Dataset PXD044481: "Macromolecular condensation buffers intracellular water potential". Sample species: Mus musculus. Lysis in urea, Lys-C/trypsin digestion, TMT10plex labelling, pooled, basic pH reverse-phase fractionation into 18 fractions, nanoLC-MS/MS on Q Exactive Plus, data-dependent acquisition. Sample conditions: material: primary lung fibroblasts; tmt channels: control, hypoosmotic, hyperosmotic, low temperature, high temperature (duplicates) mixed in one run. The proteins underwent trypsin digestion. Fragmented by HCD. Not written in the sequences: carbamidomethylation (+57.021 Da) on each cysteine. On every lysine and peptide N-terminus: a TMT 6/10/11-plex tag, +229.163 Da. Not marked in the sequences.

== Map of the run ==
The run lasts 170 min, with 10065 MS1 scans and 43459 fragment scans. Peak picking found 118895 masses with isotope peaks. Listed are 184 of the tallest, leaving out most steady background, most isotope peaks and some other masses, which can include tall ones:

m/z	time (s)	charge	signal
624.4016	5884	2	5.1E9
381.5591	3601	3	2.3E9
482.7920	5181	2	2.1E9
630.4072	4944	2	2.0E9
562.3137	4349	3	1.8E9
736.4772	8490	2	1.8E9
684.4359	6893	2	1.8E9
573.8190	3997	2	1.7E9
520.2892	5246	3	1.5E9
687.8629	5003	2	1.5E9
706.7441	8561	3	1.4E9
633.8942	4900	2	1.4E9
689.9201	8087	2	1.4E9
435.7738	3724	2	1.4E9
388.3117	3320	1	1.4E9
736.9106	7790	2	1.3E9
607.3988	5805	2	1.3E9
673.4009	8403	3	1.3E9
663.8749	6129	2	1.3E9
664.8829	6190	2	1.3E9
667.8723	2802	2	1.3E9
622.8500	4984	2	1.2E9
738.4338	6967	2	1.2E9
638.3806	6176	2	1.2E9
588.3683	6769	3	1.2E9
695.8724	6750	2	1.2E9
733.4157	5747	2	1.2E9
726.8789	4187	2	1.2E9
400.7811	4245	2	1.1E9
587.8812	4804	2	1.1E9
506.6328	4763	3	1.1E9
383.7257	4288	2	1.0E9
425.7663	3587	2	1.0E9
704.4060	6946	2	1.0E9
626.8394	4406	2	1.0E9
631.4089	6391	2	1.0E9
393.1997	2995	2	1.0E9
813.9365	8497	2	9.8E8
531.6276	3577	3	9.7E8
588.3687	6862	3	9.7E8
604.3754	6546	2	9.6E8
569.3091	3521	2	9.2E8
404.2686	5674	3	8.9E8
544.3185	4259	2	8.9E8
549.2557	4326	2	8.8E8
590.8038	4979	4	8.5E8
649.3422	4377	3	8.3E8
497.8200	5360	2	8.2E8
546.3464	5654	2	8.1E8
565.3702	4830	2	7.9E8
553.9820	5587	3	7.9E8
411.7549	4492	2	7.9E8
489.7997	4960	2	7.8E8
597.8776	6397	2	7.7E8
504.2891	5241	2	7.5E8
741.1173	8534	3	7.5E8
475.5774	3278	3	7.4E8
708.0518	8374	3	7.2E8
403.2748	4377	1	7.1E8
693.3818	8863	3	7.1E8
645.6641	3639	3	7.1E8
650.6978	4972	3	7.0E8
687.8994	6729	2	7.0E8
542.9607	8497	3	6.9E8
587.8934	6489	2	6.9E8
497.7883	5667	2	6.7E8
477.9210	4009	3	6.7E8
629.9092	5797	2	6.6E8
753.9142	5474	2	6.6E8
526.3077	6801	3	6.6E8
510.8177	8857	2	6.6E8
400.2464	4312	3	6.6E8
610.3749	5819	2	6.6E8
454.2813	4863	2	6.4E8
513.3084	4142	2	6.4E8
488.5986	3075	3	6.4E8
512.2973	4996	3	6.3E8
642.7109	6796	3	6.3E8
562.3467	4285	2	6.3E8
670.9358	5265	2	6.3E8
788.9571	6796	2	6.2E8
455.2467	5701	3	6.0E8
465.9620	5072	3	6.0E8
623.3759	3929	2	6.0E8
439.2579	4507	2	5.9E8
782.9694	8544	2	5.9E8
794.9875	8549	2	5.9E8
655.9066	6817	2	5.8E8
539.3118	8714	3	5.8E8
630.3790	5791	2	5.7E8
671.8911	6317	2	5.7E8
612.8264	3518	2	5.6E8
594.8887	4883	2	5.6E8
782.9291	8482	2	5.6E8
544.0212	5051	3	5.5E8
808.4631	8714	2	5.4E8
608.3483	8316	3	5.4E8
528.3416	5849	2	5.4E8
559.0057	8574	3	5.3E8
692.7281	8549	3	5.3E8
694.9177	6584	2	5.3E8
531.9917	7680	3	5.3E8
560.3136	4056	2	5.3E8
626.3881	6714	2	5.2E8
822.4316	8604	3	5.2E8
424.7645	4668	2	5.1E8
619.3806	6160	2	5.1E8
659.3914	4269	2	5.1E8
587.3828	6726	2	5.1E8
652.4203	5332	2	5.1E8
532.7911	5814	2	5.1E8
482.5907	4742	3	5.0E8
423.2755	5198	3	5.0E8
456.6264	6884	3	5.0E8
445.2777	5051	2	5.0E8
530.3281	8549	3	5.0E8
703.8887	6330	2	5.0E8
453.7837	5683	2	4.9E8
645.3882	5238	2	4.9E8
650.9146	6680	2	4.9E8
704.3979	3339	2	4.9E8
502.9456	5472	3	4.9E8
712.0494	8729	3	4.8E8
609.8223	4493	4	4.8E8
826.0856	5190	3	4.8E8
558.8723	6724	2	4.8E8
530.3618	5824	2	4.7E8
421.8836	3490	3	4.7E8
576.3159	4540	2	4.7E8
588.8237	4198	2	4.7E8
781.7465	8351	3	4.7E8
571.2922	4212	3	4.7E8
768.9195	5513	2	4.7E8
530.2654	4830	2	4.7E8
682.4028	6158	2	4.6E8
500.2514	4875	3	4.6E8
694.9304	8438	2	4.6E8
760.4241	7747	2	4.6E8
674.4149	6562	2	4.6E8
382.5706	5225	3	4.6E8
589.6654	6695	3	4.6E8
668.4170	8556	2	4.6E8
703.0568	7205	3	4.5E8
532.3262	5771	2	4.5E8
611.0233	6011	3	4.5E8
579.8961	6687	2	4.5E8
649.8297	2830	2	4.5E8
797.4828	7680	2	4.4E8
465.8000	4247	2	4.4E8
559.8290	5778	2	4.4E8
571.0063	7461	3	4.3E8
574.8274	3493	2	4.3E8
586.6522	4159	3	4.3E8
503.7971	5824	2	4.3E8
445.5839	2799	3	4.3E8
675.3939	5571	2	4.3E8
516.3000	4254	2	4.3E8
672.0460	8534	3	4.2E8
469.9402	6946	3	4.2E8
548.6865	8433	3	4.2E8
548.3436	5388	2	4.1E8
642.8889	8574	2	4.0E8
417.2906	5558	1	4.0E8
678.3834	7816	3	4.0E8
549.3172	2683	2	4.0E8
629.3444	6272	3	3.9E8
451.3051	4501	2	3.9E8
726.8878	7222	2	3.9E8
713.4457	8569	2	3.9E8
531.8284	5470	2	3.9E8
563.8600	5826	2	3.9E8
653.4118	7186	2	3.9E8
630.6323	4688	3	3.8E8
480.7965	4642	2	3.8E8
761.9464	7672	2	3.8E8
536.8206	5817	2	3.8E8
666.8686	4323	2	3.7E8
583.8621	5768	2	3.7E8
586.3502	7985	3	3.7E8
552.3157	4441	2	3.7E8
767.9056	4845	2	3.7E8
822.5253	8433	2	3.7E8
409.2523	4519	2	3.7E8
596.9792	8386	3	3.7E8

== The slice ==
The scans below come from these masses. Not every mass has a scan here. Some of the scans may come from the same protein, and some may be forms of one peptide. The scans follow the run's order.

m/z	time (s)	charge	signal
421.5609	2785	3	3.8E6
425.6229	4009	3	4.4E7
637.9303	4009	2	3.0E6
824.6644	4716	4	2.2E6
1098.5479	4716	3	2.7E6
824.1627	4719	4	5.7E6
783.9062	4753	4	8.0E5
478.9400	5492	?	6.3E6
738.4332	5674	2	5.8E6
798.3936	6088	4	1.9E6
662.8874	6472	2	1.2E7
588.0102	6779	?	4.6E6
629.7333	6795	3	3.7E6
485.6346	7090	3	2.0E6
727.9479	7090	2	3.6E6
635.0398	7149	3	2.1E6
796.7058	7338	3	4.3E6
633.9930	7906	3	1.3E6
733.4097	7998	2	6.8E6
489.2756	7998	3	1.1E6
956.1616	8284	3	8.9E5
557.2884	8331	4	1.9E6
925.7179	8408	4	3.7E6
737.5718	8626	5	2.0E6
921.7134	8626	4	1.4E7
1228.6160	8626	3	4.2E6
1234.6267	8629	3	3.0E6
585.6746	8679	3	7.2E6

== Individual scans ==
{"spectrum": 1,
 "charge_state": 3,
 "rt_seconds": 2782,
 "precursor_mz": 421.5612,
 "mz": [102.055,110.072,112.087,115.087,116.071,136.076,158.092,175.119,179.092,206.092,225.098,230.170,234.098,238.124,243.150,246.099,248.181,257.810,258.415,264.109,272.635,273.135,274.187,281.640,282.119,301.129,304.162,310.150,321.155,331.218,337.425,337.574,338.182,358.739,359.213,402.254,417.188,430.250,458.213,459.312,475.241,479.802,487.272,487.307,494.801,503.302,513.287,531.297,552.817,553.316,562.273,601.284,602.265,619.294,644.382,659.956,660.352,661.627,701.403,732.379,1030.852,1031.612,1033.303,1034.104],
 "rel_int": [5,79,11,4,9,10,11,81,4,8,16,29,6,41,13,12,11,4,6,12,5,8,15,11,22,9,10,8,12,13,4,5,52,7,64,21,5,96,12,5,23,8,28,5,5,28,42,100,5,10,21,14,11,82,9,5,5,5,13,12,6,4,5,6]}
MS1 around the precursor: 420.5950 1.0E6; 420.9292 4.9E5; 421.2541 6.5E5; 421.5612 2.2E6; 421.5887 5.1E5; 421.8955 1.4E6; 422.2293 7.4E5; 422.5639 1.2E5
Marked peaks: 175.119 -> y1+; 338.182 -> y2+; 475.241 -> y3+; 238.124 -> y3++; 562.273 -> y4+; 281.640 -> y4++; 619.294 -> y5+; 310.150 -> y5++; 732.379 -> y6+; 359.213 -> b1+; 430.250 -> b2+; 531.297 -> b3+; 644.382 -> b4+; 701.403 -> b5+; 158.092 -> y1-NH3+; 321.155 -> y2-NH3+; 458.213 -> y3-NH3+; 272.635 -> y4-H2O++; 601.284 -> y5-H2O+; 602.265 -> y5-NH3+; 513.287 -> b3-H2O+; 331.218 -> a1+; 402.254 -> a2+; 503.302 -> a3+; 225.098 -> int(SH); 264.109 -> int(GSH-H2O); 273.135 -> int(HY-CO); 282.119 -> int(GSH); 301.129 -> int(HY); 102.055 -> Imm-E; 110.072 -> Imm-H; 112.087 -> Imm-R-NH3; 136.076 -> Imm-Y; 230.170 -> intact tag
Top candidate: EATLGSHYR (prob. 99%)
From: FERM domain-containing protein 8 (Frmd8, Q3UFK8)

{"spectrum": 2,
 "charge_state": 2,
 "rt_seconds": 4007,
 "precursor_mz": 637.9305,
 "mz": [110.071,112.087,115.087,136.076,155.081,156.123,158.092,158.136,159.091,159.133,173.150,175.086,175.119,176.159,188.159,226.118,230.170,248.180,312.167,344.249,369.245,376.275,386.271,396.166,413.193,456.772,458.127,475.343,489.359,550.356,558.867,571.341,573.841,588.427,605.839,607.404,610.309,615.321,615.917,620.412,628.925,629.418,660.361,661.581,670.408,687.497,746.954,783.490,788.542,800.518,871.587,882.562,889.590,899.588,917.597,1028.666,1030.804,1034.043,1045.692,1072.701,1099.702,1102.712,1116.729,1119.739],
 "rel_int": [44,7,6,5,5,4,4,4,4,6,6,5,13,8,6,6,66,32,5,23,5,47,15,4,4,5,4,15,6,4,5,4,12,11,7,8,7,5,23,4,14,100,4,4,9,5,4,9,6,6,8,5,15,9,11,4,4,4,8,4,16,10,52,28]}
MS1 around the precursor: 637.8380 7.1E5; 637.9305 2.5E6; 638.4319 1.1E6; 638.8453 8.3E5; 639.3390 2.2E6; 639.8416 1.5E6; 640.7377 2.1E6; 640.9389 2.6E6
Marked peaks: 376.275 -> y1+; 475.343 -> y2+; 588.427 -> y3+; 687.497 -> y4+; 344.249 -> y4++; 788.542 -> y5+; 889.590 -> y6+; 386.271 -> b1+; 800.518 -> b5+; 899.588 -> b6+; 871.587 -> y6-H2O+; 571.341 -> b3-NH3+; 670.408 -> b4-NH3+; 783.490 -> b5-NH3+; 882.562 -> b6-NH3+; 628.925 -> p-H2O++; 629.418 -> p-NH3++; 112.087 -> Imm-R-NH3; 230.170 -> intact tag
Top candidate: RTTVLVK (prob. 99%)
From: Alpha-2-macroglobulin (A2M, Q7SIH1, Bos taurus), a common contaminant

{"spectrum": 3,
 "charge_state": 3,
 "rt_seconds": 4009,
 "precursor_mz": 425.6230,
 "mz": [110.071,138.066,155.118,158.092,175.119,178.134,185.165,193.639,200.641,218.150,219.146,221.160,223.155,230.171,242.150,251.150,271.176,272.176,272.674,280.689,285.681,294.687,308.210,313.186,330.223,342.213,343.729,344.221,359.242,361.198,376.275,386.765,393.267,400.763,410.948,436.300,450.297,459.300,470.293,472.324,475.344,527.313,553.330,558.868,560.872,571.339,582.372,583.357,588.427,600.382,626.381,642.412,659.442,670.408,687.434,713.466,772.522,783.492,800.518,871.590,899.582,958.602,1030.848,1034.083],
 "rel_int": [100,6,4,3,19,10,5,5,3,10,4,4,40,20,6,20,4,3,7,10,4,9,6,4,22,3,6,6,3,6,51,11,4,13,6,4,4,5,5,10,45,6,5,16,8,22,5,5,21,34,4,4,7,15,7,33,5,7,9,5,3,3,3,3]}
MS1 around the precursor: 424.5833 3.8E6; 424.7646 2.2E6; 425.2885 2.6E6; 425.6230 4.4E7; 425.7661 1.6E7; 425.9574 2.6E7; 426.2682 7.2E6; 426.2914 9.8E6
Same neutral mass as scan 2, in a different charge state and at about the same time. The peaks in common include scan 2's b5+, b6+, y1+, y2+ and y3+.
Marked peaks: 376.275 -> y1+; 475.344 -> y2+; 588.427 -> y3+; 193.639 -> b1++; 294.687 -> b3++; 687.434 -> b4+; 344.221 -> b4++; 800.518 -> b5+; 400.763 -> b5++; 899.582 -> b6+; 450.297 -> b6++; 470.293 -> b2-NH3+; 571.339 -> b3-NH3+; 285.681 -> b3-H2O++; 670.408 -> b4-NH3+; 783.492 -> b5-NH3+; 659.442 -> a4+; 772.522 -> a5+; 871.590 -> a6+; 230.171 -> intact tag
Top candidate: RTTVLVK (prob. 99%)
From: Alpha-2-macroglobulin (A2M, Q7SIH1, Bos taurus), a common contaminant

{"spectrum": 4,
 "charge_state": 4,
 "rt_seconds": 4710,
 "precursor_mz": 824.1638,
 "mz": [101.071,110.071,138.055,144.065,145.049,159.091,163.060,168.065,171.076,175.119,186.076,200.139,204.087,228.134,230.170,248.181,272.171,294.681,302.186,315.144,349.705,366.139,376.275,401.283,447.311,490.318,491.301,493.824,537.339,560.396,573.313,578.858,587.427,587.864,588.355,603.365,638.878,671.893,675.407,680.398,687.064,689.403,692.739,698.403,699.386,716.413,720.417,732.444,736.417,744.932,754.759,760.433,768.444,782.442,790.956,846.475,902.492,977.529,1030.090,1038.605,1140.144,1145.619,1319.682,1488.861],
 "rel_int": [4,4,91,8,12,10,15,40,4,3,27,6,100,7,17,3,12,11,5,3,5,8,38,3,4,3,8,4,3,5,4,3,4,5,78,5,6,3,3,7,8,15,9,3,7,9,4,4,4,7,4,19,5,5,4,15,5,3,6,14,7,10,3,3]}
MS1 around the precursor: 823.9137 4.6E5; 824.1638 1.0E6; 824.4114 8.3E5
Marked peaks: 376.275 -> y1+; 491.301 -> y2+; 588.355 -> y3+; 294.681 -> y3++; 716.413 -> y4+; 902.492 -> y5+; 587.427 -> b1+; 401.283 -> b3++; 493.824 -> b5++; 537.339 -> b6++; 587.864 -> b7++; 1488.861 -> b9+; 744.932 -> b9++; 698.403 -> y4-H2O+; 699.386 -> y4-NH3+; 349.705 -> y4-H2O++; 578.858 -> b7-H2O++; 671.893 -> b8-H2O++; 736.417 -> b9-NH3++; 138.055 -> HexNAc fragment; 144.065 -> HexNAc fragment; 168.065 -> HexNAc-2H2O; 186.076 -> HexNAc-H2O; 204.087 -> HexNAc; 366.139 -> HexHexNAc; 692.739 -> Y0+++; 760.433 -> Y1+++; 1038.605 -> Y0++; 1140.144 -> Y1++; 315.144 -> int(WQ); 101.071 -> Imm-Q; 159.091 -> Imm-W; 230.170 -> intact tag
Top candidate: KITAN[+1216.4229]STWQPDK as its M+1 isotope (prob. 90%)
From: a variant or close relative of Complement C1s-1 subcomponent (C1s1, Q8CG14)

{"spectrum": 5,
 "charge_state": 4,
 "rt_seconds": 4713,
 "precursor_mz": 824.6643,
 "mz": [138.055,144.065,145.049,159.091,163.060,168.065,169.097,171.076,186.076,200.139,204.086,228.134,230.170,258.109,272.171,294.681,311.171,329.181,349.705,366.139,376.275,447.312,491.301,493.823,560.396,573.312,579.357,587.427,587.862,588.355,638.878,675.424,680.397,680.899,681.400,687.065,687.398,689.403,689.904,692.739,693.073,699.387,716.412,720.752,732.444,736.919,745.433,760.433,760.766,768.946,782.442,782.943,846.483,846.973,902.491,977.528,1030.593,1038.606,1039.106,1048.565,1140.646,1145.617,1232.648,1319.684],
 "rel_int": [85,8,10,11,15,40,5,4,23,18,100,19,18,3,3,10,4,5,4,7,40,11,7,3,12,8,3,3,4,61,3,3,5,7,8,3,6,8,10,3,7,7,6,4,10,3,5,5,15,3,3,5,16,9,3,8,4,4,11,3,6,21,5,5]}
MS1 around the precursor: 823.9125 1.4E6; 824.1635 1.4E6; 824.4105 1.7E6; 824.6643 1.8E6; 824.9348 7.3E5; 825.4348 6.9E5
Marked peaks: 376.275 -> y1+; 491.301 -> y2+; 588.355 -> y3+; 294.681 -> y3++; 587.427 -> b1+; 493.823 -> b5++; 587.862 -> b7++; 680.899 -> b8++; 699.387 -> y4-H2O+; 138.055 -> HexNAc fragment; 144.065 -> HexNAc fragment; 168.065 -> HexNAc-2H2O; 186.076 -> HexNAc-H2O; 204.086 -> HexNAc; 366.139 -> HexHexNAc; 693.073 -> Y0+++; 760.766 -> Y1+++; 1039.106 -> Y0++; 1140.646 -> Y1++; 159.091 -> Imm-W; 230.170 -> intact tag; 681.400 -> b8++ isotope
Top candidate: KITAN[+1216.4229]STWEPDK as its M+2 isotope (prob. 90%)
From: Complement C1s-1 subcomponent (C1s1, Q8CG14)

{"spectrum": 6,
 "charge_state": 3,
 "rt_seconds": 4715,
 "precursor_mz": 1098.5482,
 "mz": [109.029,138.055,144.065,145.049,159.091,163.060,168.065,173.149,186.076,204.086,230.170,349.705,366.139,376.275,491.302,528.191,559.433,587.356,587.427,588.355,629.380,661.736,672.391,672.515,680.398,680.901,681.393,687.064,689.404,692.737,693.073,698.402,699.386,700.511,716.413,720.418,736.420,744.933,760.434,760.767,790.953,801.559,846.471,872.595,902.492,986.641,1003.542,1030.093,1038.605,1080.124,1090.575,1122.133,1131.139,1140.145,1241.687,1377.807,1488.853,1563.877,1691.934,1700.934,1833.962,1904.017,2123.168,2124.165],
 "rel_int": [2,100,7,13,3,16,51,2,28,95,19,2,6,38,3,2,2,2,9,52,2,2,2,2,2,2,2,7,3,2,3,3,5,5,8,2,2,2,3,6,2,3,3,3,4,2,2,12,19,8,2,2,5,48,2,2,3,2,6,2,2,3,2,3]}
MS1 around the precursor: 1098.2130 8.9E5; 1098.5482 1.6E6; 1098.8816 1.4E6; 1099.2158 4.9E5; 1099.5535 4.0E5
Marked peaks: 376.275 -> y1+; 491.302 -> y2+; 588.355 -> y3+; 716.413 -> y4+; 902.492 -> y5+; 1003.542 -> y6+; 1090.575 -> y7+; 587.427 -> b1+; 700.511 -> b2+; 801.559 -> b3+; 872.595 -> b4+; 986.641 -> b5+; 680.901 -> b8++; 1488.853 -> b9+; 744.933 -> b9++; 1700.934 -> b11+; 698.402 -> y4-H2O+; 699.386 -> y4-NH3+; 349.705 -> y4-H2O++; 672.391 -> b8-NH3++; 736.420 -> b9-NH3++; 559.433 -> a1+; 672.515 -> a2+; 138.055 -> HexNAc fragment; 144.065 -> HexNAc fragment; 168.065 -> HexNAc-2H2O; 186.076 -> HexNAc-H2O; 204.086 -> HexNAc; 366.139 -> HexHexNAc; 528.191 -> Hex2HexNAc; 692.737 -> Y0+++; 760.434 -> Y1+++; 1038.605 -> Y0++; 1140.145 -> Y1++; 1241.687 -> Y2++; 159.091 -> Imm-W; 230.170 -> intact tag; 693.073 -> Y0+++ isotope; 760.767 -> Y1+++ isotope
Top candidate: KITAN[+1216.4229]STWQPDK as its M+1 isotope (prob. 90%)
From: a variant or close relative of Complement C1s-1 subcomponent (C1s1, Q8CG14)

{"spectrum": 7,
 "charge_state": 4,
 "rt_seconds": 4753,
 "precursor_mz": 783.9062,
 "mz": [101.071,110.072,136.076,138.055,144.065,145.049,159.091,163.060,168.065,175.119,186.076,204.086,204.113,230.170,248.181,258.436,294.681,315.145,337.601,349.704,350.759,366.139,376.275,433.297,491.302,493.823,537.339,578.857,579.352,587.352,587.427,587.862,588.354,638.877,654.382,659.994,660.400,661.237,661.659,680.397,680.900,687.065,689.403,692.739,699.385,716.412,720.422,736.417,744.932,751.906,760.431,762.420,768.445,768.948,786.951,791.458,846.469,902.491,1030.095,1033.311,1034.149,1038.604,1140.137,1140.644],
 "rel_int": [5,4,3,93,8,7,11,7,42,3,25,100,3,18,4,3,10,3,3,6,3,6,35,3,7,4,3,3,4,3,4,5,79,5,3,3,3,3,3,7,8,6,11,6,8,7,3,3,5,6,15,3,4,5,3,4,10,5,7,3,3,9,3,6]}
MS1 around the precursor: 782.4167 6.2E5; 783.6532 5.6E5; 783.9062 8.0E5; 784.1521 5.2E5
Marked peaks: 376.275 -> y1+; 491.302 -> y2+; 588.354 -> y3+; 294.681 -> y3++; 716.412 -> y4+; 902.491 -> y5+; 587.427 -> b1+; 350.759 -> b2++; 493.823 -> b5++; 537.339 -> b6++; 587.862 -> b7++; 680.900 -> b8++; 744.932 -> b9++; 699.385 -> y4-NH3+; 349.704 -> y4-H2O++; 578.857 -> b7-H2O++; 579.352 -> b7-NH3++; 736.417 -> b9-NH3++; 138.055 -> HexNAc fragment; 144.065 -> HexNAc fragment; 168.065 -> HexNAc-2H2O; 186.076 -> HexNAc-H2O; 204.086 -> HexNAc; 366.139 -> HexHexNAc; 692.739 -> Y0+++; 760.431 -> Y1+++; 1038.604 -> Y0++; 1140.137 -> Y1++; 315.145 -> int(WQ); 101.071 -> Imm-Q; 159.091 -> Imm-W; 230.170 -> intact tag; 1140.644 -> Y1++ isotope
Top candidate: KITAN[+1054.3700]STWQPDK as its M+2 isotope (prob. 90%)
From: a variant or close relative of Complement C1s-1 subcomponent (C1s1, Q8CG14)

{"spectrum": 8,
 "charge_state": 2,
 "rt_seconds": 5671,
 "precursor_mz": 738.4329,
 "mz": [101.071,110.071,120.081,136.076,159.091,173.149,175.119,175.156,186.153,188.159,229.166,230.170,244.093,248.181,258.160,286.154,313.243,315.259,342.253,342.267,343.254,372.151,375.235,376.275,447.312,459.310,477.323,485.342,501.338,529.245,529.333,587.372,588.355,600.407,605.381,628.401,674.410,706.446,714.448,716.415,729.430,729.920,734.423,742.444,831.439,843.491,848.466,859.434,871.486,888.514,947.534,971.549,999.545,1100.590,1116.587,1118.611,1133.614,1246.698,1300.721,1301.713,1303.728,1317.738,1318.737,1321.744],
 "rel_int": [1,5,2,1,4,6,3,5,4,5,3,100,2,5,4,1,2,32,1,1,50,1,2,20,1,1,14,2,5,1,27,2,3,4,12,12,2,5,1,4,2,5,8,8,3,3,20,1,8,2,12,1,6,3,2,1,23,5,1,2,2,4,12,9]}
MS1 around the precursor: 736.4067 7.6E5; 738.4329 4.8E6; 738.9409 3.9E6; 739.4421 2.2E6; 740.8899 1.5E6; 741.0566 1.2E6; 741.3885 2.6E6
Marked peaks: 376.275 -> y1+; 477.323 -> y2+; 605.381 -> y3+; 734.423 -> y4+; 848.466 -> y5+; 947.534 -> y6+; 1133.614 -> y7+; 343.254 -> b1+; 529.333 -> b2+; 628.401 -> b3+; 742.444 -> b4+; 871.486 -> b5+; 999.545 -> b6+; 1100.590 -> b7+; 459.310 -> y2-H2O+; 587.372 -> y3-H2O+; 588.355 -> y3-NH3+; 716.415 -> y4-H2O+; 831.439 -> y5-NH3+; 1116.587 -> y7-NH3+; 315.259 -> a1+; 501.338 -> a2+; 600.407 -> a3+; 714.448 -> a4+; 843.491 -> a5+; 971.549 -> a6+; 729.430 -> p-H2O++; 729.920 -> p-NH3++; 244.093 -> int(NE); 258.160 -> int(WV-CO); 286.154 -> int(WV); 372.151 -> int(NEQ); 101.071 -> Imm-Q; 159.091 -> Imm-W; 230.170 -> intact tag
Top candidate: IWVNEQTK (prob. 99%)
From: Dipeptidyl peptidase 9 (Dpp9, Q8BVG4)

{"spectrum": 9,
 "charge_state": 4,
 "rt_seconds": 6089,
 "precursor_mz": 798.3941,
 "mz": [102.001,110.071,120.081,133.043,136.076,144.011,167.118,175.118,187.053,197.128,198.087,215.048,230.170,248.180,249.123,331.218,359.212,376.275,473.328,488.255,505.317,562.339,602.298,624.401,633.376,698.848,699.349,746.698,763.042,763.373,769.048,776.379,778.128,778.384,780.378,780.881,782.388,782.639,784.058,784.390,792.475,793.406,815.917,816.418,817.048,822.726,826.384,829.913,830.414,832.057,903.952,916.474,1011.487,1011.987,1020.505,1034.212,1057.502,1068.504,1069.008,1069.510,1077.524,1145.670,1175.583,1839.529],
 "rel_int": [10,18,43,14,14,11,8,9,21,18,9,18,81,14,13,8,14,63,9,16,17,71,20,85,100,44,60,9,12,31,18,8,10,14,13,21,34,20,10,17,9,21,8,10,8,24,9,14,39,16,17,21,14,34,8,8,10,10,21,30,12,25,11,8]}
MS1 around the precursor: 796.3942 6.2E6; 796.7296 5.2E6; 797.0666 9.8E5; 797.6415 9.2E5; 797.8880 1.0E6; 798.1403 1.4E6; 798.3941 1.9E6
Marked peaks: 376.275 -> y1+; 505.317 -> y2+; 562.339 -> y3+; 633.376 -> y4+; 793.406 -> y5+; 359.212 -> b1+; 488.255 -> b2+; 602.298 -> b3+; 699.349 -> b4+; 698.848 -> b10++; 780.378 -> b11++; 829.913 -> b12++; 1011.487 -> b15++; 1068.504 -> b16++; 776.379 -> y5-NH3+; 782.388 -> b5-H2O+; 331.218 -> a1+; 249.123 -> int(FT); 120.081 -> Imm-F; 133.043 -> Imm-C(cam); 136.076 -> Imm-Y; 230.170 -> intact tag; 780.881 -> b11++ isotope; 830.414 -> b12++ isotope; 1011.987 -> b15++ isotope; 1069.008 -> b16++ isotope; 1069.510 -> b16++ 2nd isotope
Top candidate: EENPTVRPEDYVFTDNM[+15.9949]ICAGEK as its M+2 isotope (prob. 85%); or something else (prob. 15%)
From: Complement C1s-1 subcomponent (C1s1, Q8CG14)

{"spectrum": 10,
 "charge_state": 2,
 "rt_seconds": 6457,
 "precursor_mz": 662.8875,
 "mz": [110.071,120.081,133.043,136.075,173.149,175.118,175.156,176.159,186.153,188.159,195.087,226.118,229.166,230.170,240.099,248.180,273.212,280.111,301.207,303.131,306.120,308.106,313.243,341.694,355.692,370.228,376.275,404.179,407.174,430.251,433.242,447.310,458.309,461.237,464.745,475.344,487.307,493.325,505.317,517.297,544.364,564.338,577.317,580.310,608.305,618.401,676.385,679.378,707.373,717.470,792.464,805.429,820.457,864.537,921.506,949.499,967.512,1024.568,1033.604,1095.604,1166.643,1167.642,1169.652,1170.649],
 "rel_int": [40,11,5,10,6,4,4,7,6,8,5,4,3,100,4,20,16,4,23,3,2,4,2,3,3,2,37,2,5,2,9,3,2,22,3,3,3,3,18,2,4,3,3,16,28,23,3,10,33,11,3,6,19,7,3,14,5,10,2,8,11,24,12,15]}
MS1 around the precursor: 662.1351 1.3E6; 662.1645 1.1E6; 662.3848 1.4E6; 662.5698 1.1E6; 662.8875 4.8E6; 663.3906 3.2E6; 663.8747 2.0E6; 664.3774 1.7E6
Marked peaks: 376.275 -> y1+; 505.317 -> y2+; 618.401 -> y3+; 717.470 -> y4+; 864.537 -> y5+; 1024.568 -> y6+; 301.207 -> b1+; 461.237 -> b2+; 608.305 -> b3+; 707.373 -> b4+; 820.457 -> b5+; 949.499 -> b6+; 487.307 -> y2-H2O+; 273.212 -> a1+; 433.242 -> a2+; 580.310 -> a3+; 679.378 -> a4+; 792.464 -> a5+; 921.506 -> a6+; 280.111 -> int(CF-CO); 308.106 -> int(CF); 407.174 -> int(CFV); 120.081 -> Imm-F; 133.043 -> Imm-C(cam); 230.170 -> intact tag
Top candidate: ACFVLEK (prob. 99%)
From: Melanoma-associated antigen D1 (Maged1, Q9QYH6)

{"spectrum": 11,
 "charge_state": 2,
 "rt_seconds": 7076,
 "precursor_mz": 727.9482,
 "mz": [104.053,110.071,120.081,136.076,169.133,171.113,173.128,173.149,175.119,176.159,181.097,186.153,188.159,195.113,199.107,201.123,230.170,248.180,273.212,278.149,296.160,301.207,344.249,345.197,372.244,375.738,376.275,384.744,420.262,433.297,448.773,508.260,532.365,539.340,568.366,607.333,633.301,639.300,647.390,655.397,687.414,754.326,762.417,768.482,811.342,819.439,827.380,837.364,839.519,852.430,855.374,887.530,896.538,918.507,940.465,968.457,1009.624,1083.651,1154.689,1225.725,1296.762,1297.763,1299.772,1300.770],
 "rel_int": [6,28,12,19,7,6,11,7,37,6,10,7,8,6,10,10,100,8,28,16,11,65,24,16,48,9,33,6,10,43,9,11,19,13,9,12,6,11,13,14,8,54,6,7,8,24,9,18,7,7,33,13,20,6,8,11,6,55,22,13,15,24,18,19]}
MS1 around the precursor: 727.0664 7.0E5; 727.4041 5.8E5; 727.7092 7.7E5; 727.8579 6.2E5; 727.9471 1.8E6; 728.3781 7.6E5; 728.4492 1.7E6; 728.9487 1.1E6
Marked peaks: 175.119 -> y1+; 687.414 -> y7+; 887.530 -> y9+; 1083.651 -> y11+; 1154.689 -> y12+; 301.207 -> b1+; 372.244 -> b2+; 568.366 -> b4+; 655.397 -> b5+; 768.482 -> b6+; 839.519 -> b7+; 896.538 -> b8+; 1009.624 -> b9+; 273.212 -> a1+; 344.249 -> a2+; 230.170 -> intact tag
Top candidate: AAPVSLAGLATVR (prob. 99%)
From: Disabled homolog 2-interacting protein (Dab2ip, Q3UHC7)
Further peaks fit a co-eluting peptide: DYMDTLPPTVGDDVGK, charge 3, m/z 727.71; its peaks: 376.275 -> y1+; 433.297 -> y2+; 508.260 -> b2+; 532.365 -> y3+; 639.300 -> b3+; 647.390 -> y4+; 754.326 -> b4+; 762.417 -> y5+; 819.439 -> y6+; 855.374 -> b5+; 918.507 -> y7+; 968.457 -> b6+

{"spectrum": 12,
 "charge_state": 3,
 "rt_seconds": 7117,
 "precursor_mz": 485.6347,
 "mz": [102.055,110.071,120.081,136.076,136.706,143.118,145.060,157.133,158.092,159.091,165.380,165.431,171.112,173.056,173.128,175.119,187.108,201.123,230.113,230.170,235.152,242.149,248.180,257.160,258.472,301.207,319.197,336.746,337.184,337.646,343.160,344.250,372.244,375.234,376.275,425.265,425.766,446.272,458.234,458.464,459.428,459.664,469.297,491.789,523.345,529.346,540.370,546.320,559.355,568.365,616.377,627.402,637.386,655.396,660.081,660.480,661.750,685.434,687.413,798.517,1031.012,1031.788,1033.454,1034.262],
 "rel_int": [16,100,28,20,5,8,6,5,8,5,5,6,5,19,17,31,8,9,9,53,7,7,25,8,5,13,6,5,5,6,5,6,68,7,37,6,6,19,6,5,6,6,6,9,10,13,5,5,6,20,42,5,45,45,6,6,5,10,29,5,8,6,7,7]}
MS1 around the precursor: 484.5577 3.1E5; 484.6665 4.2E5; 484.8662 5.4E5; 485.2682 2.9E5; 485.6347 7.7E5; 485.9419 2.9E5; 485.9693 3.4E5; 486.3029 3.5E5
Same neutral mass as scan 11, at another charge. The peaks in common include scan 11's b1+, b2+, b4+, b5+, y1+ and y7+.
Marked peaks: 175.119 -> y1+; 375.234 -> y3+; 446.272 -> y4+; 559.355 -> y5+; 616.377 -> y6+; 687.413 -> y7+; 301.207 -> b1+; 372.244 -> b2+; 469.297 -> b3+; 568.365 -> b4+; 655.396 -> b5+; 158.092 -> y1-NH3+; 257.160 -> y2-NH3+; 637.386 -> b5-H2O+; 344.250 -> a2+; 540.370 -> a4+; 627.402 -> a5+; 242.149 -> int(LAG); 230.170 -> intact tag
Top candidate: AAPVSLAGLATVR (prob. 99%)
From: Disabled homolog 2-interacting protein (Dab2ip, Q3UHC7)

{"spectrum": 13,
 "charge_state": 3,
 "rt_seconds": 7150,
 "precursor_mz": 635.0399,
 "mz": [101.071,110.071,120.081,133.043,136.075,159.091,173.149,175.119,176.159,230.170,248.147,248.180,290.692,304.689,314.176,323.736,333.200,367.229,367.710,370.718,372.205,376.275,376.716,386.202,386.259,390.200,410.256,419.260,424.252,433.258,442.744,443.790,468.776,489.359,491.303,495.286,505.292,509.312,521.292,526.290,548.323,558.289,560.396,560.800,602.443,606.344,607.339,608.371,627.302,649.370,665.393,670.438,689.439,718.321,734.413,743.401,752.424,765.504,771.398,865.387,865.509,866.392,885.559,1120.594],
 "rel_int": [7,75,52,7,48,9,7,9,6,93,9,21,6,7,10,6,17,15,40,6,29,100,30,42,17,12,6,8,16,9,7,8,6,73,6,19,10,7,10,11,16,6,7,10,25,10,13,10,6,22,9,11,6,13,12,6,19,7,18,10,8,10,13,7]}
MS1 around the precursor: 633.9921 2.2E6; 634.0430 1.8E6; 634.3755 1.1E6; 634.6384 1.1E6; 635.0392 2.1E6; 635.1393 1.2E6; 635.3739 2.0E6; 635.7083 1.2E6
Marked peaks: 376.275 -> y1+; 489.359 -> y2+; 602.443 -> y3+; 765.504 -> y4+; 367.229 -> b1+; 495.286 -> b2+; 248.147 -> b2++; 608.371 -> b3+; 304.689 -> b3++; 665.393 -> b4+; 333.200 -> b4++; 752.424 -> b5+; 376.716 -> b5++; 865.509 -> b6+; 433.258 -> b6++; 468.776 -> b7++; 526.290 -> b8++; 734.413 -> b5-H2O+; 367.710 -> b5-H2O++; 424.252 -> b6-H2O++; 1120.594 -> b9-H2O+; 560.800 -> b9-H2O++; 386.202 -> int(QLGS); 101.071 -> Imm-Q; 110.071 -> Imm-H; 136.075 -> Imm-Y; 230.170 -> intact tag
Top candidate: HQLGSLADSYILK (prob. 99%)
From: AT-rich interactive domain-containing protein 5B (Arid5b, Q8BM75)

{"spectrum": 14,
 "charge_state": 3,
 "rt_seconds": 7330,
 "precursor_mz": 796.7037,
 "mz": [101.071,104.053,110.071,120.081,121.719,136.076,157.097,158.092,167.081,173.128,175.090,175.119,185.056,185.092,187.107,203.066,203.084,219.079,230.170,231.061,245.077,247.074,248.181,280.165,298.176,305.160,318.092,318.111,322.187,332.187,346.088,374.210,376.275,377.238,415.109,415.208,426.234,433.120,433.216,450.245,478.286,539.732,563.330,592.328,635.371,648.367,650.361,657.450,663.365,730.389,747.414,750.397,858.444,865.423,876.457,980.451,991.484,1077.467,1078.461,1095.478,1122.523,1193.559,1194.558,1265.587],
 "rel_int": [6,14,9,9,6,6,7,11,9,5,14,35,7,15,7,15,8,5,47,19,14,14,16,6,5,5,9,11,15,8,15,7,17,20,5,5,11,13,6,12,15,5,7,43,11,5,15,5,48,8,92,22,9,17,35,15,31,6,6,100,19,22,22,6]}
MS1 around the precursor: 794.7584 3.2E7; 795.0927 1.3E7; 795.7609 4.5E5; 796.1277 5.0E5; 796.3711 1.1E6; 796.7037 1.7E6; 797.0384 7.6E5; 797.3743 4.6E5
Marked peaks: 175.119 -> y1+; 322.187 -> y2+; 450.245 -> y3+; 563.330 -> y4+; 650.361 -> y5+; 747.414 -> y6+; 374.210 -> y6++; 876.457 -> y7+; 991.484 -> y8+; 1122.523 -> y9+; 1193.559 -> y10+; 377.238 -> b1+; 478.286 -> b2+; 592.328 -> b3+; 663.365 -> b4+; 750.397 -> b5+; 865.423 -> b6+; 980.451 -> b7+; 1095.478 -> b8+; 1265.587 -> b10+; 158.092 -> y1-NH3+; 305.160 -> y2-NH3+; 433.216 -> y3-NH3+; 730.389 -> y6-NH3+; 858.444 -> y7-H2O+; 1077.467 -> b8-H2O+; 1078.461 -> b8-NH3+; 635.371 -> a4+; 157.097 -> int(PS-CO); 167.081 -> int(PS-H2O); 175.090 -> int(AM-CO); 185.056 -> int(SD-H2O); 185.092 -> int(PS); 203.066 -> int(SD); 203.084 -> int(AM); 219.079 -> int(MD-CO); 231.061 -> int(DD); 245.077 -> int(DE); 247.074 -> int(MD); 280.165 -> int(PSL-H2O); 298.176 -> int(PSL); 318.092 -> int(SDD); 318.111 -> int(AMD); 346.088 -> int(DDD); 426.234 -> int(PSLQ); 433.120 -> int(SDDD); 101.071 -> Imm-Q; 104.053 -> Imm-M; 120.081 -> Imm-F; 230.170 -> intact tag; 1194.558 -> y10+ isotope
Top candidate: FTNASDDDVAMDEPSLQFR as its M+1 isotope (prob. 99%)
From: FERM domain-containing protein 8 (Frmd8, Q3UFK8)

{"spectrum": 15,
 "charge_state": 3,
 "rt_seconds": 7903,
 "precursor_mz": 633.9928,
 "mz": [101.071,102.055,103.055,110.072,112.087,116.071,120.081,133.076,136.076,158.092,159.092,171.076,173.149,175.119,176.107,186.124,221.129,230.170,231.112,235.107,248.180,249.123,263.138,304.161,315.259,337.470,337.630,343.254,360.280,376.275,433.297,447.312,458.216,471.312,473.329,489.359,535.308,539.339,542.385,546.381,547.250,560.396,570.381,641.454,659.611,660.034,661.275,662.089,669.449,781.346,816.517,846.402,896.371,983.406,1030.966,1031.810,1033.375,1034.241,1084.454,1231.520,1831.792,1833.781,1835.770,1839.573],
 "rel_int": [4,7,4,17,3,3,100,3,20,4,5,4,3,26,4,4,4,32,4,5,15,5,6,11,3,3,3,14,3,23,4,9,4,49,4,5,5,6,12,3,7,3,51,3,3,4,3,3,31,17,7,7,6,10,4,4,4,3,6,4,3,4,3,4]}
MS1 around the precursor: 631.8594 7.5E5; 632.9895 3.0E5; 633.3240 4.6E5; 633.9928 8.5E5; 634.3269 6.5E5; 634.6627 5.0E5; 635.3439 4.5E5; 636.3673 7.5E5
Marked peaks: 175.119 -> y1+; 304.161 -> y2+; 547.250 -> y4+; 781.346 -> y6+; 896.371 -> y7+; 983.406 -> y8+; 1084.454 -> y9+; 1231.520 -> y10+; 343.254 -> b1+; 471.312 -> b2+; 570.381 -> b3+; 669.449 -> b4+; 816.517 -> b5+; 158.092 -> y1-NH3+; 315.259 -> a1+; 542.385 -> a3+; 641.454 -> a4+; 221.129 -> int(FT-CO); 231.112 -> int(FT-H2O); 235.107 -> int(FS); 249.123 -> int(FT); 101.071 -> Imm-Q; 102.055 -> Imm-E; 112.087 -> Imm-R-NH3; 120.081 -> Imm-F; 230.170 -> intact tag
Top candidate: LQVVFTSDFSNEER (prob. 99%)
From: Complement C1s-1 subcomponent (C1s1, Q8CG14)

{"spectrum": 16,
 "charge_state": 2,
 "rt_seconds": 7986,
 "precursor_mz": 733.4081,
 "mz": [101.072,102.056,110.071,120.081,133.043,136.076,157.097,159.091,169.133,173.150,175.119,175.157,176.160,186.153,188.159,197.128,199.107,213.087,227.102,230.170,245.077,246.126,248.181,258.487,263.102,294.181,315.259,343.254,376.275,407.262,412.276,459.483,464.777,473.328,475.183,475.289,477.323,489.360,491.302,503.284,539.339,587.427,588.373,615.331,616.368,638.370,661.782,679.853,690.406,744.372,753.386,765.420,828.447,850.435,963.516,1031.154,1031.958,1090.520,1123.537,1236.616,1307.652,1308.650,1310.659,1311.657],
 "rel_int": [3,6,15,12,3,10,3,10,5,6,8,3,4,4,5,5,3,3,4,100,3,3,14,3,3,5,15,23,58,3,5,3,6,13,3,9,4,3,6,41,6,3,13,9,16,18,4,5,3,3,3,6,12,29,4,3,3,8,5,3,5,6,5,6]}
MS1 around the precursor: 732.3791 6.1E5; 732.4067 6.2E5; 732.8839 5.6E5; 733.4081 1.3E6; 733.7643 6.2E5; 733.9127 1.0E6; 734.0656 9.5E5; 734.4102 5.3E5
Marked peaks: 376.275 -> y1+; 491.302 -> y2+; 638.370 -> y3+; 343.254 -> b1+; 503.284 -> b2+; 616.368 -> b3+; 828.447 -> b5+; 315.259 -> a1+; 475.289 -> a2+; 588.373 -> a3+; 213.087 -> int(PD); 263.102 -> int(DF); 475.183 -> int(PDFD); 120.081 -> Imm-F; 133.043 -> Imm-C(cam); 230.170 -> intact tag
Top candidate: LCLPDFDK (prob. 99%)
From: Branched-chain-amino-acid aminotransferase, mitochondrial (Bcat2, O35855)

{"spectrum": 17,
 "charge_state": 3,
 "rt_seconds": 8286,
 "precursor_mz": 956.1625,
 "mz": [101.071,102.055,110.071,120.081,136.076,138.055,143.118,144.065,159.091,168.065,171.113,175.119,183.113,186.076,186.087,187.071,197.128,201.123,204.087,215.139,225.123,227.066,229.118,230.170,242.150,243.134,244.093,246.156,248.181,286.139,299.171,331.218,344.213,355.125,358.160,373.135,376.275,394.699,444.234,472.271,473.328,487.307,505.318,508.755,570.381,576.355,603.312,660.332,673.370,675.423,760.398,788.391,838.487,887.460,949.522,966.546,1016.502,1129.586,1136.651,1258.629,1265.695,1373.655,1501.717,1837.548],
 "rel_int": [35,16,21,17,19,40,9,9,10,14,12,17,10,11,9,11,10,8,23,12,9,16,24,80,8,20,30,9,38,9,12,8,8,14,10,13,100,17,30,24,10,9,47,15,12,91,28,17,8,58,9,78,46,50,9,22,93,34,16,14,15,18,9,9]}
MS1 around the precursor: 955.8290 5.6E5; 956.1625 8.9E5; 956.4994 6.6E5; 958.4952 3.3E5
Marked peaks: 376.275 -> y1+; 505.318 -> y2+; 576.355 -> y3+; 675.423 -> y4+; 838.487 -> y5+; 966.546 -> y6+; 1136.651 -> y8+; 1265.695 -> y9+; 344.213 -> b1+; 472.271 -> b2+; 603.312 -> b3+; 660.332 -> b4+; 788.391 -> b5+; 887.460 -> b6+; 1016.502 -> b7+; 1129.586 -> b8+; 1258.629 -> b9+; 1373.655 -> b10+; 1501.717 -> b11+; 487.307 -> y2-H2O+; 949.522 -> y6-NH3+; 760.398 -> a5+; 143.118 -> int(GL-CO); 171.113 -> int(GL); 186.087 -> int(GQ); 187.071 -> int(EG); 201.123 -> int(VE-CO); 215.139 -> int(EI-CO); 225.123 -> int(EI-H2O); 229.118 -> int(VE); 242.150 -> int(LQ); 243.134 -> int(EI); 244.093 -> int(DQ); 286.139 -> int(VEG); 299.171 -> int(GLQ); 355.125 -> int(EDQ-H2O); 358.160 -> int(IED); 373.135 -> int(EDQ); 101.071 -> Imm-Q; 102.055 -> Imm-E; 136.076 -> Imm-Y; 230.170 -> intact tag
Top candidate: NQMGQVEIEDQVEGLQYVAEK as its M+1 isotope (prob. 99%)
From: Dipeptidyl peptidase 9 (Dpp9, Q8BVG4)

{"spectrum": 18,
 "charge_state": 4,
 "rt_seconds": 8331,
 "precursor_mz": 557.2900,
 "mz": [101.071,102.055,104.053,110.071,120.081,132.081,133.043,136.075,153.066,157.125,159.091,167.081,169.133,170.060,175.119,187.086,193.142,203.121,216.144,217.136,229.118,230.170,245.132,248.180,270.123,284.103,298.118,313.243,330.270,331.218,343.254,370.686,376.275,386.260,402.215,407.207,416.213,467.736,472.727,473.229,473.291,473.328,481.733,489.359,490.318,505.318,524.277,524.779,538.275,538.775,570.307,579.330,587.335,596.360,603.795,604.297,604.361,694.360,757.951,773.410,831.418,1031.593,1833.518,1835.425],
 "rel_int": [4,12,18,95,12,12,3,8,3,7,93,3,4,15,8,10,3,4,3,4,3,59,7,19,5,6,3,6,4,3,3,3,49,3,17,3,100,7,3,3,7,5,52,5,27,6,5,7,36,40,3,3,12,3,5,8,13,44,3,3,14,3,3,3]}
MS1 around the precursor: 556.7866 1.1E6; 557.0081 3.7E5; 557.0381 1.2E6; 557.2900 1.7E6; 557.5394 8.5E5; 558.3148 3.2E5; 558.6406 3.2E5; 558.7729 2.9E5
Marked peaks: 376.275 -> y1+; 490.318 -> y2+; 604.361 -> y3+; 331.218 -> b1+; 579.330 -> b3+; 694.360 -> b4+; 831.418 -> b5+; 416.213 -> b5++; 481.733 -> b6++; 538.275 -> b7++; 603.795 -> b8++; 473.291 -> y2-NH3+; 587.335 -> y3-NH3+; 773.410 -> y4-NH3+; 407.207 -> b5-H2O++; 472.727 -> b6-H2O++; 217.136 -> int(ML-CO); 229.118 -> int(VE); 245.132 -> int(ML); 102.055 -> Imm-E; 104.053 -> Imm-M; 110.071 -> Imm-H; 120.081 -> Imm-F; 159.091 -> Imm-W; 230.170 -> intact tag; 473.229 -> b6-H2O++ isotope; 538.775 -> b7++ isotope; 604.297 -> b8++ isotope
Top candidate: TFTDHMLMVEWNNK as its M+2 isotope (prob. 99%)
From: Branched-chain-amino-acid aminotransferase, mitochondrial (Bcat2, O35855)

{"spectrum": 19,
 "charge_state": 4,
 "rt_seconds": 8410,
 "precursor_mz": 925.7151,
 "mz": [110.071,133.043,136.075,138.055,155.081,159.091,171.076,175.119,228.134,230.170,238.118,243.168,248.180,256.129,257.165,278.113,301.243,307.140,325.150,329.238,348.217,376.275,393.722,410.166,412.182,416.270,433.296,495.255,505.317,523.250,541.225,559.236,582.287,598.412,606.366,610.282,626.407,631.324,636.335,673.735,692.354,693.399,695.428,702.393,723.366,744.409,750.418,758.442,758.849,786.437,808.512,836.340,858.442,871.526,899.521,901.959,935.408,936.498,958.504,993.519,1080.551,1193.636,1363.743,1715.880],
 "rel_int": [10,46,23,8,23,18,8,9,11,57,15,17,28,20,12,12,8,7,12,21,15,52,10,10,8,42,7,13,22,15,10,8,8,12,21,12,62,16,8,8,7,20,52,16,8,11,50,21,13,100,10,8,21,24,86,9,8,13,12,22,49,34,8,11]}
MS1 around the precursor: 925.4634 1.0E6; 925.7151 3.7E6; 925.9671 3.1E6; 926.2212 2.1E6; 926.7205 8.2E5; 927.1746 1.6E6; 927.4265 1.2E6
Marked peaks: 376.275 -> y1+; 505.317 -> y2+; 606.366 -> y3+; 693.399 -> y4+; 750.418 -> y5+; 936.498 -> y6+; 993.519 -> y7+; 1080.551 -> y8+; 1193.636 -> y9+; 1363.743 -> y11+; 329.238 -> b1+; 416.270 -> b2+; 626.407 -> b4+; 786.437 -> b5+; 899.521 -> b6+; 1715.880 -> y15-CH4SO+; 301.243 -> a1+; 598.412 -> a4+; 758.442 -> a5+; 871.526 -> a6+; 155.081 -> int(PG); 238.118 -> int(PGT-H2O); 256.129 -> int(PGT); 278.113 -> int(YN); 559.236 -> int(PGTSSE); 133.043 -> Imm-C(cam); 136.075 -> Imm-Y; 159.091 -> Imm-W; 230.170 -> intact tag
Top candidate: VSPICLPGTSSEYNVSPGDM[+15.9949]GLISGWGSTEK (prob. 95%)
From: Complement C1s-1 subcomponent (C1s1, Q8CG14)

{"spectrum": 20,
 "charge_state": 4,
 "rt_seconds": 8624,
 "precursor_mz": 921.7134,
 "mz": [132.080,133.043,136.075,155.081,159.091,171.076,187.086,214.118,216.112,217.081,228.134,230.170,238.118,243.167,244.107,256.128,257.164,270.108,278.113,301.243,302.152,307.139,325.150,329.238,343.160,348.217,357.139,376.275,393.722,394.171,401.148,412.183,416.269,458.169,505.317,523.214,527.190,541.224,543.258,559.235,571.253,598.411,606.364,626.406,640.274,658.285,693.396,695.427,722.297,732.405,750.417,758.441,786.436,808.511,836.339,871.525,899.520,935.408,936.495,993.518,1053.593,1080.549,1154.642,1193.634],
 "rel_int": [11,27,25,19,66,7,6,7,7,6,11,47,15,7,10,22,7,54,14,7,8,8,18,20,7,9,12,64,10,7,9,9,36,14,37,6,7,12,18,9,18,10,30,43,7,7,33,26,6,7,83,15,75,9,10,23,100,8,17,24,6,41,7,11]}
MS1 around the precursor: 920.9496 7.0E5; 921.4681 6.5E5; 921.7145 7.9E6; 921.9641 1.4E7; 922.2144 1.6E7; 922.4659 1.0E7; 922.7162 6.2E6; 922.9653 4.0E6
Compared with scan 19, the neutral mass is about 16.01 Da lighter. Recurring here: that scan's y2+, y3+, y4+, y5+, y6+, y7+, y8+ and y9+.
Marked peaks: 376.275 -> y1+; 505.317 -> y2+; 606.364 -> y3+; 693.396 -> y4+; 750.417 -> y5+; 936.495 -> y6+; 993.518 -> y7+; 1080.549 -> y8+; 1193.634 -> y9+; 329.238 -> b1+; 416.269 -> b2+; 626.406 -> b4+; 786.436 -> b5+; 899.520 -> b6+; 1053.593 -> b8+; 1154.642 -> b9+; 732.405 -> y5-H2O+; 301.243 -> a1+; 598.411 -> a4+; 758.441 -> a5+; 871.525 -> a6+; 155.081 -> int(PG); 214.118 -> int(NV); 216.112 -> int(GW-CO); 217.081 -> int(SE); 238.118 -> int(PGT-H2O); 244.107 -> int(GW); 256.128 -> int(PGT); 270.108 -> int(PGD); 278.113 -> int(YN); 302.152 -> int(MGL); 343.160 -> int(PGTS); 357.139 -> int(SPGD); 401.148 -> int(PGDM); 458.169 -> int(PGDMG); 559.235 -> int(PGTSSE); 571.253 -> int(PGDMGL); 133.043 -> Imm-C(cam); 136.075 -> Imm-Y; 159.091 -> Imm-W; 230.170 -> intact tag
Top candidate: VSPICLPGTSSEYNVSPGDMGLISGWGSTEK (prob. 99%)
From: Complement C1s-1 subcomponent (C1s1, Q8CG14)

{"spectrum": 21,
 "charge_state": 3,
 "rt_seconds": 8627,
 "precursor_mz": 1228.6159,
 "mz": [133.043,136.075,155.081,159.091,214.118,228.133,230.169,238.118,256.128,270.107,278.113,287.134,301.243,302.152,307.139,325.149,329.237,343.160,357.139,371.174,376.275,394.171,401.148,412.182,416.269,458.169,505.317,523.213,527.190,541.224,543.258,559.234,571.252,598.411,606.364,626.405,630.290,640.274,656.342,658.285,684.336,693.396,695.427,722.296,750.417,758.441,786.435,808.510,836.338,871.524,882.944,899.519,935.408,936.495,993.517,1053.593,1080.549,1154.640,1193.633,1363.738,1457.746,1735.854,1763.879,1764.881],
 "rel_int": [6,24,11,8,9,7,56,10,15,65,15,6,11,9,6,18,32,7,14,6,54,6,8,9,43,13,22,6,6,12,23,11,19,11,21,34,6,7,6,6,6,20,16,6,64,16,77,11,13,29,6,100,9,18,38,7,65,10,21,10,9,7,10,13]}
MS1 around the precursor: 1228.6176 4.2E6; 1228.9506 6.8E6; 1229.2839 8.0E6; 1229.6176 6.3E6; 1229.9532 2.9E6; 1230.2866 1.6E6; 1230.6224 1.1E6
Same neutral mass as scan 20, in a different charge state and at about the same time. Recurring here: that scan's y2+, y3+, y4+, y5+, y6+, y7+, y8+ and y9+.
Marked peaks: 376.275 -> y1+; 505.317 -> y2+; 606.364 -> y3+; 693.396 -> y4+; 750.417 -> y5+; 936.495 -> y6+; 993.517 -> y7+; 1080.549 -> y8+; 1193.633 -> y9+; 1363.738 -> y11+; 1763.879 -> y15+; 329.237 -> b1+; 416.269 -> b2+; 626.405 -> b4+; 786.435 -> b5+; 899.519 -> b6+; 1053.593 -> b8+; 1154.640 -> b9+; 1457.746 -> b12+; 301.243 -> a1+; 598.411 -> a4+; 758.441 -> a5+; 871.524 -> a6+; 155.081 -> int(PG); 214.118 -> int(NV); 238.118 -> int(PGT-H2O); 256.128 -> int(PGT); 270.107 -> int(PGD); 278.113 -> int(YN); 302.152 -> int(MGL); 343.160 -> int(PGTS); 357.139 -> int(SPGD); 371.174 -> int(PIC); 401.148 -> int(PGDM); 458.169 -> int(PGDMG); 559.234 -> int(PGTSSE); 571.252 -> int(PGDMGL); 133.043 -> Imm-C(cam); 136.075 -> Imm-Y; 159.091 -> Imm-W; 230.169 -> intact tag; 1764.881 -> y15+ isotope
Top candidate: VSPICLPGTSSEYNVSPGDMGLISGWGSTEK (prob. 99%)
From: Complement C1s-1 subcomponent (C1s1, Q8CG14)

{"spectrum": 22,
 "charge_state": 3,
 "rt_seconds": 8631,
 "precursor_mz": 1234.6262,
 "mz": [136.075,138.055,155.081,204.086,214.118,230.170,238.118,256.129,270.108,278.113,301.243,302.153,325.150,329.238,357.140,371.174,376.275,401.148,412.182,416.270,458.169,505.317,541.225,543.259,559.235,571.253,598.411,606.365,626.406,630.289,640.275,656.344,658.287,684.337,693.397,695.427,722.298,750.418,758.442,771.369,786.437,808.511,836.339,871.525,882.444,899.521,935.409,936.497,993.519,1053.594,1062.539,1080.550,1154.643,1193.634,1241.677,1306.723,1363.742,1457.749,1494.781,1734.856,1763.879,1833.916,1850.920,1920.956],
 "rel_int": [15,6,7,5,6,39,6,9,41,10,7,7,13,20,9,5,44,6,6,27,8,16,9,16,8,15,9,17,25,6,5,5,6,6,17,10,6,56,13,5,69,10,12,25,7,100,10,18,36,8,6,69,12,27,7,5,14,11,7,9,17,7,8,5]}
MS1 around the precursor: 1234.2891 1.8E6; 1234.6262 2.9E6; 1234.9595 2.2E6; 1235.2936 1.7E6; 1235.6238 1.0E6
Marked peaks: 376.275 -> y1+; 505.317 -> y2+; 606.365 -> y3+; 693.397 -> y4+; 750.418 -> y5+; 936.497 -> y6+; 993.519 -> y7+; 1080.550 -> y8+; 1193.634 -> y9+; 1306.723 -> y10+; 1363.742 -> y11+; 1494.781 -> y12+; 329.238 -> b1+; 416.270 -> b2+; 626.406 -> b4+; 786.437 -> b5+; 899.521 -> b6+; 1053.594 -> b8+; 1154.643 -> b9+; 1241.677 -> b10+; 1457.749 -> b12+; 1734.856 -> b14+; 1833.916 -> b15+; 1920.956 -> b16+; 1062.539 -> y8-H2O+; 301.243 -> a1+; 598.411 -> a4+; 758.442 -> a5+; 871.525 -> a6+; 155.081 -> int(PG); 214.118 -> int(NV); 238.118 -> int(PGT-H2O); 256.129 -> int(PGT); 278.113 -> int(YN); 302.153 -> int(MGL); 371.174 -> int(PIC); 559.235 -> int(PGTSSE); 136.075 -> Imm-Y; 230.170 -> intact tag
Top candidate: VSPICLPGTSSEYNVSP[+15.9949]GDMGLISGWGSTEK as its M+2 isotope (prob. 85%); or something else (prob. 15%)
From: Complement C1s-1 subcomponent (C1s1, Q8CG14)

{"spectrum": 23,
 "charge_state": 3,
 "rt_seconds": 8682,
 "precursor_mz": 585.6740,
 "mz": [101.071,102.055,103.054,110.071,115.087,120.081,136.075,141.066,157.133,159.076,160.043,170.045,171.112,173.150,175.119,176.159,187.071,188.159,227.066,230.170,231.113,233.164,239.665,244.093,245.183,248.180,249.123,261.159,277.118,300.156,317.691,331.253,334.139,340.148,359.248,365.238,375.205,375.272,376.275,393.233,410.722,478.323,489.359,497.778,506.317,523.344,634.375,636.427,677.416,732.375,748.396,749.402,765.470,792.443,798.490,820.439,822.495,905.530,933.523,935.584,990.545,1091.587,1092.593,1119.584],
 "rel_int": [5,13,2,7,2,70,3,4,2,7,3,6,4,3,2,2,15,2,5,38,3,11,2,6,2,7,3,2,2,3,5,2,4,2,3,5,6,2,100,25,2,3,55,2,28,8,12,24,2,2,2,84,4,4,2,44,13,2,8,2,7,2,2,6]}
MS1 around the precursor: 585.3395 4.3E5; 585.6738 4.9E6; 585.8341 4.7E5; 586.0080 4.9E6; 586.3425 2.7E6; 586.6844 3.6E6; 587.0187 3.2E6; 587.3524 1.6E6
Marked peaks: 376.275 -> y1+; 489.359 -> y2+; 245.183 -> y2++; 636.427 -> y3+; 765.470 -> y4+; 822.495 -> y5+; 935.584 -> y6+; 393.233 -> b1+; 506.317 -> b2+; 634.375 -> b3+; 749.402 -> b4+; 820.439 -> b5+; 933.523 -> b6+; 990.545 -> b7+; 1119.584 -> b8+; 359.248 -> y1-NH3+; 732.375 -> b4-NH3+; 365.238 -> a1+; 478.323 -> a2+; 792.443 -> a5+; 905.530 -> a6+; 1091.587 -> a8+; 159.076 -> int(DA-CO); 171.112 -> int(LG); 187.071 -> int(DA); 233.164 -> int(FI-CO); 244.093 -> int(QD); 249.123 -> int(EF-CO); 261.159 -> int(FI); 277.118 -> int(EF); 300.156 -> int(DAL); 334.139 -> int(GEF); 101.071 -> Imm-Q; 102.055 -> Imm-E; 120.081 -> Imm-F; 136.075 -> Imm-Y; 230.170 -> intact tag; 1092.593 -> a8+ isotope
Top candidate: YLQDALGEFIK (prob. 99%)
From: Disabled homolog 2-interacting protein (Dab2ip, Q3UHC7)

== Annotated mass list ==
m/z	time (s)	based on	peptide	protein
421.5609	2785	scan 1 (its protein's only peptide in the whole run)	EATLGSHYR	Frmd8 (rests on one peptide)
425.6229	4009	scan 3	RTTVLVK	A2M of Bos taurus, a contaminant
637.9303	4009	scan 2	RTTVLVK	A2M of Bos taurus, a contaminant
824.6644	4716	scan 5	KITAN[+1216.4229]STWEPDK as its M+2 isotope	C1s1
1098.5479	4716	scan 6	KITAN[+1216.4229]STWQPDK as its M+1 isotope	a variant or close relative of C1s1
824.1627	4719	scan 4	KITAN[+1216.4229]STWQPDK as its M+1 isotope	a variant or close relative of C1s1
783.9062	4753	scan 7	KITAN[+1054.3700]STWQPDK as its M+2 isotope	a variant or close relative of C1s1
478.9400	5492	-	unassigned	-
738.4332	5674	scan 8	IWVNEQTK	Dpp9
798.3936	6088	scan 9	EENPTVRPEDYVFTDNM[+15.9949]ICAGEK as its M+2 isotope	C1s1
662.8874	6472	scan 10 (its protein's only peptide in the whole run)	ACFVLEK	Maged1 (rests on one peptide)
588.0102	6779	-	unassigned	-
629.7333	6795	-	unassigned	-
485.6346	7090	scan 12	AAPVSLAGLATVR	Dab2ip
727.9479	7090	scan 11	AAPVSLAGLATVR	Dab2ip
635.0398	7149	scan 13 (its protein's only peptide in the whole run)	HQLGSLADSYILK	Arid5b (rests on one peptide)
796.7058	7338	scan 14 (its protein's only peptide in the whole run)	FTNASDDDVAMDEPSLQFR as its M+1 isotope	Frmd8 (rests on one peptide)
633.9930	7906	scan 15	LQVVFTSDFSNEER	C1s1
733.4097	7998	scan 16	LCLPDFDK	Bcat2
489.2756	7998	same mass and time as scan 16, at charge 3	LCLPDFDK	Bcat2
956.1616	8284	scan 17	NQMGQVEIEDQVEGLQYVAEK as its M+1 isotope	Dpp9
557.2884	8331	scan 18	TFTDHMLMVEWNNK as its M+2 isotope	Bcat2
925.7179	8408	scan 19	VSPICLPGTSSEYNVSPGDM[+15.9949]GLISGWGSTEK	C1s1
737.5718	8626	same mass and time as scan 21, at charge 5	VSPICLPGTSSEYNVSPGDMGLISGWGSTEK	C1s1
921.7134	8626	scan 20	VSPICLPGTSSEYNVSPGDMGLISGWGSTEK	C1s1
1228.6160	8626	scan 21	VSPICLPGTSSEYNVSPGDMGLISGWGSTEK	C1s1
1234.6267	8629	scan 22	VSPICLPGTSSEYNVSP[+15.9949]GDMGLISGWGSTEK as its M+2 isotope	C1s1
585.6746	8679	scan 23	YLQDALGEFIK	Dab2ip

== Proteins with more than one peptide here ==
- Scans 1 and 14: 2 peptides of FERM domain-containing protein 8 (Frmd8, Q3UFK8). These scans cover residues 108-126 and 248-256 of its 466 residues.
- Scans 4, 5, 6, 7, 9, 15, 19, 20, 21 and 22: 5 peptides of Complement C1s-1 subcomponent (C1s1, Q8CG14) or of its close relatives.
- Scans 8 and 17: 2 peptides of Dipeptidyl peptidase 9 (Dpp9, Q8BVG4). These scans cover residues 503-510 and 694-714 of its 862 residues.
- Scans 11, 12 and 23: 2 peptides of Disabled homolog 2-interacting protein (Dab2ip, Q3UHC7). These scans cover residues 433-443 and 789-801 of its 1189 residues.
- Scans 16 and 18: 2 peptides of Branched-chain-amino-acid aminotransferase, mitochondrial (Bcat2, O35855). These scans cover residues 60-73 and 135-142 of its 393 residues.